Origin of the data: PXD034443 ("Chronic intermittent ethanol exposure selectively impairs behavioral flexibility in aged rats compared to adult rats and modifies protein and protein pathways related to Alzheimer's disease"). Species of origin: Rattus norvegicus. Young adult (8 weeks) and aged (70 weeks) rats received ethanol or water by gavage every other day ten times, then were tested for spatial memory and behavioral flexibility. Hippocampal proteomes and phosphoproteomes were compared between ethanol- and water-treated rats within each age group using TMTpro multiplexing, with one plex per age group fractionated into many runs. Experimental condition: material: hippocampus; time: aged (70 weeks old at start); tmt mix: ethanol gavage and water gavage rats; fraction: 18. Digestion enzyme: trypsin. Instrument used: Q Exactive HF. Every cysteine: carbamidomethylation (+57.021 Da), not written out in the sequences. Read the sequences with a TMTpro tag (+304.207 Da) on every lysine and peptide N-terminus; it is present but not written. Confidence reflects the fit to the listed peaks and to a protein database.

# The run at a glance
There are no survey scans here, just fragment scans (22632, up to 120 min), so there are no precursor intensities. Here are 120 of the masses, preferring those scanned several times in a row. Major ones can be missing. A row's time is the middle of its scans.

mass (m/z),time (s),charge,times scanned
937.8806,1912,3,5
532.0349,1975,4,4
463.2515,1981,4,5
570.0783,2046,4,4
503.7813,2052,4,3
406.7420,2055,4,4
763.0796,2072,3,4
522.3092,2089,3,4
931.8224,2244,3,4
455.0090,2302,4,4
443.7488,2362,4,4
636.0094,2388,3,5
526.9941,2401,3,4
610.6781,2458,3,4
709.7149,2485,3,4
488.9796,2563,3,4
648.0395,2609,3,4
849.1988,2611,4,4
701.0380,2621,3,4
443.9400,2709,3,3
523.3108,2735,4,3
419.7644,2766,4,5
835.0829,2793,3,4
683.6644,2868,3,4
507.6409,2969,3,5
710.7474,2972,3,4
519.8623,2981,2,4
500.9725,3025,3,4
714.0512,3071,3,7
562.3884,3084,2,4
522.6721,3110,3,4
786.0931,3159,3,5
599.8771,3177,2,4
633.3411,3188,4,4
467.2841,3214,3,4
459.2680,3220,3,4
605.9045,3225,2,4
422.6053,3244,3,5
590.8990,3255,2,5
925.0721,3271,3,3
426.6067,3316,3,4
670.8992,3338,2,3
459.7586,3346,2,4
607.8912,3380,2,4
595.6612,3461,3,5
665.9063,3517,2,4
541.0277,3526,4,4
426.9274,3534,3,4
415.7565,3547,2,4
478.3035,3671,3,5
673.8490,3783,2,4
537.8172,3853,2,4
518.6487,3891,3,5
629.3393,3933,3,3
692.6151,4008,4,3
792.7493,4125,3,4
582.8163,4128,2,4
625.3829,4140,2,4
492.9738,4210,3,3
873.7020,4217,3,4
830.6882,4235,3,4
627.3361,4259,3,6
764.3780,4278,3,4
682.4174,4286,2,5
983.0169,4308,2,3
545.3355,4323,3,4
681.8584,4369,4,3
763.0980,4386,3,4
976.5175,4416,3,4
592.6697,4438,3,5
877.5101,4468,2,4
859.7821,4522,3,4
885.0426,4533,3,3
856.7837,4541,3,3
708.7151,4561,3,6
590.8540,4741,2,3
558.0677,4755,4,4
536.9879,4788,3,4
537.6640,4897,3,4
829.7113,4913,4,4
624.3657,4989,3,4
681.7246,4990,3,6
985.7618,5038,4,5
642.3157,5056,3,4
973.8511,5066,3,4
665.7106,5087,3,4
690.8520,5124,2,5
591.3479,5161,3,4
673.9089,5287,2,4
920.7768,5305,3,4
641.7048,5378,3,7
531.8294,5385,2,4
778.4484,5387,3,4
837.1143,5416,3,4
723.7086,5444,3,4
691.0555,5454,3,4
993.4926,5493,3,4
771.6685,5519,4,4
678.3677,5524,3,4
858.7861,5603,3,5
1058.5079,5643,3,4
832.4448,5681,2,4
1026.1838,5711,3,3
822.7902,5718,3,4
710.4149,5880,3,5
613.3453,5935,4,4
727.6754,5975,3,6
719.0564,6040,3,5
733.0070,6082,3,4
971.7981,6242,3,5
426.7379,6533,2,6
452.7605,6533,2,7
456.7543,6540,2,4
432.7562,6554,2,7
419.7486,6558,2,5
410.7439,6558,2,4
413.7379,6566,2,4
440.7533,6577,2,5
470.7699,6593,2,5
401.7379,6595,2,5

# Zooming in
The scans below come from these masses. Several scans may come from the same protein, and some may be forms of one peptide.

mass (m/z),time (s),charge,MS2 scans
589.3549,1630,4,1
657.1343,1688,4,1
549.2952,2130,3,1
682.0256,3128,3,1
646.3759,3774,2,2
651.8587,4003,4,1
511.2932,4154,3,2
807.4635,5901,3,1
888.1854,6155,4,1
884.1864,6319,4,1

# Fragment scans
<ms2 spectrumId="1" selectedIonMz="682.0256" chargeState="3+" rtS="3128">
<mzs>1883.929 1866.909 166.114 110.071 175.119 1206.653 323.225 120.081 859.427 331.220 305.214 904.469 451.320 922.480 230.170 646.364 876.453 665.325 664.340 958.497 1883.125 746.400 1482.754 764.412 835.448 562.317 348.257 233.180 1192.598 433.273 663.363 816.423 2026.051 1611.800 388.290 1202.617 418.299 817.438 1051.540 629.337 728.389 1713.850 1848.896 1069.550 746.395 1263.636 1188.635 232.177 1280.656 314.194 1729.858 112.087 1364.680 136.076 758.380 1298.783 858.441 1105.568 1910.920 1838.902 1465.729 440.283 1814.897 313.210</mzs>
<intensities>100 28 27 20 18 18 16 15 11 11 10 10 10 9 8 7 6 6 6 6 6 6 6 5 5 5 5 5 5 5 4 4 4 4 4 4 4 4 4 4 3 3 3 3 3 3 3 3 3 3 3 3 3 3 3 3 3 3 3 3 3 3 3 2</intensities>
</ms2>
Shortlist:
1. QETTASFVTESLDRR (prob. 0.99)
From: A-kinase anchor protein 10, mitochondrial (Akap10, A0A8I6ABZ8)
Fragment assignments: 112.087: imm. R-NH3, 120.081: imm. F, 166.114: y_2++, 175.119: y_1+, 305.214: tag ion, 313.210: y_2-H2O+, 314.194: y_2-NH3+, 331.220: y_2+, 433.273: b_1+, 562.317: b_2+, 629.337: y_5-NH3+, 646.364: y_5+, 663.363: b_3+, 746.400: b_4-H2O+, 758.380: y_6-NH3+, 764.412: b_4+, 817.438: b_5-H2O+, 835.448: b_5+, 858.441: y_7-H2O+, 859.427: y_7-NH3+, 876.453: y_7+, 904.469: b_6-H2O+, 922.480: b_6+, 958.497: y_8-NH3+, 1051.540: b_7-H2O+, 1069.550: b_7+, 1105.568: y_9-NH3+, 1192.598: y_10-NH3+, 1263.636: y_11-NH3+, 1280.656: y_11+, 1364.680: y_12-NH3+, 1465.729: y_13-NH3+, 1482.754: y_13+, 1611.800: y_14+, 1713.850: b_13+

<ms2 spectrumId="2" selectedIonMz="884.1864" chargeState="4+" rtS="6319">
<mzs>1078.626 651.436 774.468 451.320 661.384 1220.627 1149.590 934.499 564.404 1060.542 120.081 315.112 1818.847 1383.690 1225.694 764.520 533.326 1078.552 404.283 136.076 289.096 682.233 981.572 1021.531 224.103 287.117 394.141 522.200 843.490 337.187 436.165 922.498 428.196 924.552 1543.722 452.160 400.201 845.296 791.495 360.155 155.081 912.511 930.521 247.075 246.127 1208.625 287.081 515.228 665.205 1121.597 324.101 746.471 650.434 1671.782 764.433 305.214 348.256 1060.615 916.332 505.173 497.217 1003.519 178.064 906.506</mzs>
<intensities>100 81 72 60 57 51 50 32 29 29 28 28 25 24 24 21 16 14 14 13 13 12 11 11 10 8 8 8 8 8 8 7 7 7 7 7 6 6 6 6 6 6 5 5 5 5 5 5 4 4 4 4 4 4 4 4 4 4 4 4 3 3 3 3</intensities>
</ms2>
Shortlist:
1. VEQLCSGAAYCQFMDMLFPGCISLK (prob. 0.99)
From: Microtubule-associated protein RP/EB family member 2 (Mapre2, Q3B8Q0)
Fragment assignments: 120.081: imm. F, 136.076: imm. Y, 155.081: PG internal, 247.075: MD internal, 289.096: CQ internal, 305.214: tag ion, 315.112: PGC internal, 324.101: YC internal, 394.141: FMD internal, 404.283: b_1+, 428.196: PGCI internal, 436.165: CQF internal, 451.320: y_1+, 452.160: YCQ internal, 515.228: PGCIS internal, 522.200: QFMD internal, 533.326: b_2+, 564.404: y_2+, 651.436: y_3+, 661.384: b_3+, 746.471: a_4+, 764.520: y_4+, 774.468: b_4+, 906.506: a_5+, 924.552: y_5+, 934.499: b_5+, 981.572: y_6+, 1003.519: b_6-H2O+, 1021.531: b_6+, 1060.542: b_7-H2O+, 1060.615: y_7-H2O+, 1078.552: b_7+, 1078.626: y_7+, 1121.597: a_8+, 1149.590: b_8+, 1220.627: b_9+, 1225.694: y_8+, 1383.690: b_10+, 1543.722: b_11+, 1671.782: b_12+, 1818.847: b_13+

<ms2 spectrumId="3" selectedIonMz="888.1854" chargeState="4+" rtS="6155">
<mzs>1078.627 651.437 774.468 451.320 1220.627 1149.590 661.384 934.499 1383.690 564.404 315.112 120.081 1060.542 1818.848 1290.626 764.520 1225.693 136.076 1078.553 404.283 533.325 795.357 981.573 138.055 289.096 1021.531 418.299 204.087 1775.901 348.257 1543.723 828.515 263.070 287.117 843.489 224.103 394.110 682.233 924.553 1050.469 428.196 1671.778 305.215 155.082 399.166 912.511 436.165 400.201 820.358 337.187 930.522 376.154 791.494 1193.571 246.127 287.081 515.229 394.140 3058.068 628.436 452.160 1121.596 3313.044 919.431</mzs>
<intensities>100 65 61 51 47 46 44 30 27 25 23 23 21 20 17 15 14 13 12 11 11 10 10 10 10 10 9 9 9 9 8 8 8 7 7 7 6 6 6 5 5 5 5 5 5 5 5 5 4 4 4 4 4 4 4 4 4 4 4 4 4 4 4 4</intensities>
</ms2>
Against scan 2, this peptide measures about 16.00 Da heavier. Recurring here: that scan's y_1+, y_2+, y_3+, y_4+, y_5+, y_6+, y_7+ and y_8+.
Shortlist:
1. VEQLCSGAAYCQFMDM[+15.9949]LFPGCISLK (prob. 0.60)
2. VEQLCSGAAYCQFM[+15.9949]DMLFPGCISLK (prob. 0.40)
The fragments leave the site open.
From: Microtubule-associated protein RP/EB family member 2 (Mapre2, Q3B8Q0)
Fragment assignments under the best match: 120.081: imm. F, 136.076: imm. Y, 155.082: PG internal, 263.070: DM[+15.9949] internal, 289.096: CQ internal, 305.215: tag ion, 315.112: PGC internal, 376.154: DM[+15.9949]L internal, 394.110: MDM[+15.9949] internal, 394.140: FMD internal, 404.283: b_1+, 428.196: PGCI internal, 436.165: CQF internal, 451.320: y_1+, 452.160: YCQ internal, 515.229: PGCIS internal, 533.325: b_2+, 564.404: y_2+, 651.437: y_3+, 661.384: b_3+, 764.520: y_4+, 774.468: b_4+, 924.553: y_5+, 934.499: b_5+, 981.573: y_6+, 1021.531: b_6+, 1060.542: b_7-H2O+, 1078.553: b_7+, 1078.627: y_7+, 1121.596: a_8+, 1149.590: b_8+, 1220.627: b_9+, 1225.693: y_8+, 1383.690: b_10+, 1543.723: b_11+, 1671.778: b_12+, 1818.848: b_13+

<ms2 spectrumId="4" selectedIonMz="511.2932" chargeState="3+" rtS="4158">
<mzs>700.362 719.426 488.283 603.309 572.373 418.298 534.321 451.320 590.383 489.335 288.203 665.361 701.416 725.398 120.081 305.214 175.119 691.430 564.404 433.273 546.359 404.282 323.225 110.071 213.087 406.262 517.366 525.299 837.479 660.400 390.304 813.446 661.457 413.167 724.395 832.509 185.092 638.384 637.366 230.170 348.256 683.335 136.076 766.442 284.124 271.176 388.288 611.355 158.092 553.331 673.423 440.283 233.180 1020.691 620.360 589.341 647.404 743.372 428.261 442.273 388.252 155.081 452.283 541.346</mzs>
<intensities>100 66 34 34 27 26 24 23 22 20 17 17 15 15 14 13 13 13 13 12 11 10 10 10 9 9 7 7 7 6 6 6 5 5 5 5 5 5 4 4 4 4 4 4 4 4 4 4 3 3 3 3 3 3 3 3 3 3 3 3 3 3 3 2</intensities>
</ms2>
Shortlist:
1. LATELPDAELR (prob. 0.99)
From: Cullin-5 (Cul5, Q9JJ31)
Fragment assignments: 158.092: y_1-NH3+, 175.119: y_1+, 185.092: PD-CO internal, 213.087: PD internal, 271.176: y_2-NH3+, 284.124: PDA internal, 288.203: y_2+, 305.214: tag ion, 390.304: a_1+, 413.167: PDAE internal, 418.298: b_1+, 488.283: y_4+, 489.335: b_2+, 572.373: b_3-H2O+, 590.383: b_3+, 603.309: y_5+, 683.335: y_6-NH3+, 691.430: a_4+, 700.362: y_6+, 701.416: b_4-H2O+, 719.426: b_4+, 813.446: y_7+, 832.509: b_5+

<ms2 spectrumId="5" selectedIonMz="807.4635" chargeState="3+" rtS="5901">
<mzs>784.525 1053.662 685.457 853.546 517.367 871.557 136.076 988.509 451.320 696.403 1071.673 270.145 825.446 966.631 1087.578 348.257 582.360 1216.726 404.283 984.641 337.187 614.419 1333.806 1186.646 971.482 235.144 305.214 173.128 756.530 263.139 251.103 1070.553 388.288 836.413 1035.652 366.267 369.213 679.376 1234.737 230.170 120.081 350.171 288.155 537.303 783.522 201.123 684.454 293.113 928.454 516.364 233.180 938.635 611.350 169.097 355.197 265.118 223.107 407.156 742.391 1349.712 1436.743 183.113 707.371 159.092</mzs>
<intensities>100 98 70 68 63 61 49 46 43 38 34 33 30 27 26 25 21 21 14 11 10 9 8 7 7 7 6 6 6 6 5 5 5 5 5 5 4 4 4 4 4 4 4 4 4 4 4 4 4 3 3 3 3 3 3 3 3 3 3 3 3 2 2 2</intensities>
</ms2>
Shortlist:
1. VIPAVSISYVVYENMK (prob. 0.99)
From: Mitochondrial adenyl nucleotide antiporter SLC25A23 (Slc25a23, M0R4V4)
Fragment assignments: 136.076: imm. Y, 169.097: PA internal, 173.128: SI-CO internal, 183.113: SI-H2O internal, 201.123: SI internal, 223.107: SY-CO internal, 235.144: YV-CO internal, 251.103: SY internal, 263.139: YV internal, 265.118: YE-CO internal, 270.145: SIS-H2O internal, 288.155: SIS internal, 293.113: YE internal, 305.214: tag ion, 350.171: SYV internal, 355.197: PAVS internal, 404.283: b_1+, 407.156: YEN internal, 451.320: y_1+, 517.367: b_2+, 582.360: y_2+, 614.419: b_3+, 679.376: y_3-NH3+, 685.457: b_4+, 696.403: y_3+, 756.530: a_5+, 784.525: b_5+, 825.446: y_4+, 853.546: b_6-H2O+, 871.557: b_6+, 966.631: b_7-H2O+, 971.482: y_5-NH3+, 984.641: b_7+, 988.509: y_5+, 1053.662: b_8-H2O+, 1070.553: y_6-NH3+, 1071.673: b_8+, 1087.578: y_6+, 1186.646: y_7+, 1216.726: b_9-H2O+, 1234.737: b_9+, 1333.806: b_10+, 1349.712: y_8+, 1436.743: y_9+

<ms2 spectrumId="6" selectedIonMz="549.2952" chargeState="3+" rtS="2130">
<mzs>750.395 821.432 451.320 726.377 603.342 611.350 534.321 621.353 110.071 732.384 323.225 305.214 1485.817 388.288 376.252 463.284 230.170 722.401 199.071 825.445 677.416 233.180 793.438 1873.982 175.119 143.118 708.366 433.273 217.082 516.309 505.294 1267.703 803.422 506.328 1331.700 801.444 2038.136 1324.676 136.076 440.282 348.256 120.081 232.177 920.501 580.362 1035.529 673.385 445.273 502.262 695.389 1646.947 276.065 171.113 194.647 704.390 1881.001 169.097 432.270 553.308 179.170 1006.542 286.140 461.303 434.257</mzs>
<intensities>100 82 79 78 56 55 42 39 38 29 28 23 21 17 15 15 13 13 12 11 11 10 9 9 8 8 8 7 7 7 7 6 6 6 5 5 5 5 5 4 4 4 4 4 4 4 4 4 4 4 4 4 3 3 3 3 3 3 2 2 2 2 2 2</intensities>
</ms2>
Shortlist:
1. ASASEAVDCK (prob. 0.99)
From: Neuropilin and tolloid-like protein 1 (Neto1, D4AAD6)
Fragment assignments: 143.118: AV-CO internal, 171.113: AV internal, 199.071: SE-H2O internal, 217.082: SE internal, 276.065: DC internal, 286.140: AVD internal, 305.214: tag ion, 348.256: a_1+, 376.252: b_1+, 445.273: b_2-H2O+, 451.320: y_1+, 463.284: b_2+, 506.328: a_3+, 516.309: b_3-H2O+, 534.321: b_3+, 603.342: b_4-H2O+, 611.350: y_2+, 621.353: b_4+, 708.366: y_3-H2O+, 722.401: a_5+, 726.377: y_3+, 732.384: b_5-H2O+, 750.395: b_5+, 793.438: a_6+, 803.422: b_6-H2O+, 821.432: b_6+, 825.445: y_4+, 920.501: b_7+, 1035.529: b_8+

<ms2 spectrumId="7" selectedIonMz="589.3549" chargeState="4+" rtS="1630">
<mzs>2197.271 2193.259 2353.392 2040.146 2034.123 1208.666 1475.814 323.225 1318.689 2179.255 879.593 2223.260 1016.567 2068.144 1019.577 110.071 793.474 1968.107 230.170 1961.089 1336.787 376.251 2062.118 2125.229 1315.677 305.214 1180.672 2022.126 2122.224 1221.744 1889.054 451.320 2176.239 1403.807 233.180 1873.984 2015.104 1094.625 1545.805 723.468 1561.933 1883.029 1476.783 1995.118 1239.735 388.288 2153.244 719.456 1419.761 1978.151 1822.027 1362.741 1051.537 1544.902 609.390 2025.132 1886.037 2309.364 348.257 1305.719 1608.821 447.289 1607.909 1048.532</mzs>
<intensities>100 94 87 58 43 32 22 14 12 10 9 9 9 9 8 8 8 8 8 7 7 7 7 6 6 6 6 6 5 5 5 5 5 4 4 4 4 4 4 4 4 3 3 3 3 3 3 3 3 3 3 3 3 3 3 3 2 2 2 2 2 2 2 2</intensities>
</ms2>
Shortlist:
1. AAKPGSTPSRPSSAK (prob. 0.90)
From: Microtubule-associated protein RP/EB family member 2 (Mapre2, Q3B8Q0)
Fragment assignments: 305.214: tag ion, 348.257: a_1+, 376.251: b_1+, 447.289: b_2+, 451.320: y_1+, 609.390: y_3+, 793.474: y_5+, 879.593: b_3+, 1019.577: y_7-NH3+, 1221.744: b_7+, 1475.814: y_12+, 1544.902: b_10-NH3+, 1561.933: b_10+

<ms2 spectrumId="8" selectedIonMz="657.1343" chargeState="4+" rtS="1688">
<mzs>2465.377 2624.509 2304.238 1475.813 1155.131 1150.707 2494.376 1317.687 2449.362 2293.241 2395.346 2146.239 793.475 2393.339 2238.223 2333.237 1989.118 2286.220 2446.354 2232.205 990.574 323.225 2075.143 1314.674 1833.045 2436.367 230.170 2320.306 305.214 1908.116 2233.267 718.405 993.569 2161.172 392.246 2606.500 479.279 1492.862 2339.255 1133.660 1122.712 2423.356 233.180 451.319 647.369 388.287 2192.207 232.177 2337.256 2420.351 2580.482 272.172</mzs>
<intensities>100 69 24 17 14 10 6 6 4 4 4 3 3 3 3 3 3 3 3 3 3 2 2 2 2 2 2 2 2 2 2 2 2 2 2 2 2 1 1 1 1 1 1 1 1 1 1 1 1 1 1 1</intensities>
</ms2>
Against scan 7, the neutral mass is about 271.12 Da heavier. Recurring here: that scan's y_1+, y_5+ and y_12+. Shifted by that mass: that scan's b_1+ to 647.369 (b_4+ here), b_2+ to 718.405 (b_5+ here), b_3+ to 1150.707 (b_6+ here), b_7+ to 1492.862 (b_10+ here), b_10+ to 1833.045 (b_13+ here).
Shortlist:
1. SSPAAKPGSTPSRPSSAK (prob. 0.90)
From: Microtubule-associated protein RP/EB family member 2 (Mapre2, Q3B8Q0)
Fragment assignments: 305.214: tag ion, 392.246: b_1+, 451.319: y_1+, 479.279: b_2+, 647.369: b_4+, 718.405: b_5+, 793.475: y_5+, 1122.712: a_6+, 1133.660: y_8+, 1150.707: b_6+, 1475.813: y_12+, 1492.862: b_10+, 1833.045: b_13+, 1908.116: y_13+

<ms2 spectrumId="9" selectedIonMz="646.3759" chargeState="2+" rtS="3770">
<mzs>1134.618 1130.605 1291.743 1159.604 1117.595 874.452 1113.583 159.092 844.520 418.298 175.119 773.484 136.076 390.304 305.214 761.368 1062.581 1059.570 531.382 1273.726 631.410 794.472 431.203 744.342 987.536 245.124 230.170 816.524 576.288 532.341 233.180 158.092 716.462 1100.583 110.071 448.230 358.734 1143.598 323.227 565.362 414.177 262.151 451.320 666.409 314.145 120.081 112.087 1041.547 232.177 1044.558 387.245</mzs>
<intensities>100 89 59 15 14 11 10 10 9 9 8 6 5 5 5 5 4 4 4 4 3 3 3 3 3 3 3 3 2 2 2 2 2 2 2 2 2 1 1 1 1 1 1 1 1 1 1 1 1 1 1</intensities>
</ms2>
Shortlist:
1. ILNAGAWSR (prob. 0.99)
From: Cullin-5 (Cul5, Q9JJ31)
Fragment assignments: 112.087: imm. R-NH3, 158.092: y_1-NH3+, 159.092: imm. W, 175.119: y_1+, 245.124: y_2-NH3+, 262.151: y_2+, 305.214: tag ion, 390.304: a_1+, 418.298: b_1+, 431.203: y_3-NH3+, 448.230: y_3+, 531.382: b_2+, 576.288: y_5+, 716.462: b_4+, 744.342: y_7-NH3+, 761.368: y_7+, 773.484: b_5+, 816.524: a_6+, 844.520: b_6+, 874.452: y_8+, 1291.743: prec+

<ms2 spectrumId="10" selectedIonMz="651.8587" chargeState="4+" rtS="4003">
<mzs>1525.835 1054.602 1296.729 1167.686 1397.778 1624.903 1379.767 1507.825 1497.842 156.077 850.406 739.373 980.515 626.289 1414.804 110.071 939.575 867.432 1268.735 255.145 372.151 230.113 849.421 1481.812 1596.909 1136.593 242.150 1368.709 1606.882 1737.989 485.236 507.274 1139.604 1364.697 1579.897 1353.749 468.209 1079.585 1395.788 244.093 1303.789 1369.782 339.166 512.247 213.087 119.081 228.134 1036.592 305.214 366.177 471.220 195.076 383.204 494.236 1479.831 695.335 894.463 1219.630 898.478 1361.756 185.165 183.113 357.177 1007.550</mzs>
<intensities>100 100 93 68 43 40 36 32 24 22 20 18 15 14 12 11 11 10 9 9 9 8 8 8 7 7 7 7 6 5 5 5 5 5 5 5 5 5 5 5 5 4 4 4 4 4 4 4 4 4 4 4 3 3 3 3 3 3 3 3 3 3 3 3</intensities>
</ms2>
Shortlist:
1. SDKDLETQVIQLNEQVH (prob. 0.99)
From: Microtubule-associated protein RP/EB family member 2 (Mapre2, Q3B8Q0)
Fragment assignments: 110.071: imm. H, 156.077: y_1+, 228.134: QV internal, 230.113: TQ internal, 242.150: IQ internal, 244.093: NE internal, 255.145: y_2+, 305.214: tag ion, 339.166: LNE-H2O internal, 357.177: LNE internal, 366.177: y_3-NH3+, 372.151: NEQ internal, 383.204: y_3+, 471.220: NEQV internal, 485.236: QLNE internal, 494.236: y_4-H2O+, 507.274: b_2+, 512.247: y_4+, 626.289: y_5+, 739.373: y_6+, 849.421: y_7-H2O+, 850.406: y_7-NH3+, 867.432: y_7+, 939.575: b_3+, 980.515: y_8+, 1036.592: b_4-H2O+, 1054.602: b_4+, 1079.585: y_9+, 1167.686: b_5+, 1268.735: a_6+, 1296.729: b_6+, 1369.782: a_7+, 1379.767: b_7-H2O+, 1397.778: b_7+, 1497.842: a_8+, 1507.825: b_8-H2O+, 1525.835: b_8+, 1596.909: a_9+, 1606.882: b_9-H2O+, 1624.903: b_9+, 1737.989: b_10+

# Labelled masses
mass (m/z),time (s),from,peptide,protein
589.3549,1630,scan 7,AAKPGSTPSRPSSAK,Mapre2
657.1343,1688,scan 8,SSPAAKPGSTPSRPSSAK,Mapre2
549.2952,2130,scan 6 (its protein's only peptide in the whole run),ASASEAVDCK,Neto1 (rests on one peptide)
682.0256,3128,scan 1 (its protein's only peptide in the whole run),QETTASFVTESLDRR,Akap10 (rests on one peptide)
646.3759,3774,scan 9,ILNAGAWSR,Cul5
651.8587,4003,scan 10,SDKDLETQVIQLNEQVH,Mapre2
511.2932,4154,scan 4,LATELPDAELR,Cul5
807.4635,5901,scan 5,VIPAVSISYVVYENMK,Slc25a23
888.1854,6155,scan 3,VEQLCSGAAYCQFMDM[+15.9949]LFPGCISLK (site uncertain),Mapre2
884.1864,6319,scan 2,VEQLCSGAAYCQFMDMLFPGCISLK,Mapre2

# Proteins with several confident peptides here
- Scans 2, 3, 7, 8 and 10: 4 peptides of Microtubule-associated protein RP/EB family member 2 (Mapre2, Q3B8Q0). These scans cover residues 77-101, 207-224 and 235-251 of its 326 residues.
- Scans 4 and 9: 2 peptides of Cullin-5 (Cul5, Q9JJ31). These scans cover residues 530-538 and 621-631 of its 780 residues.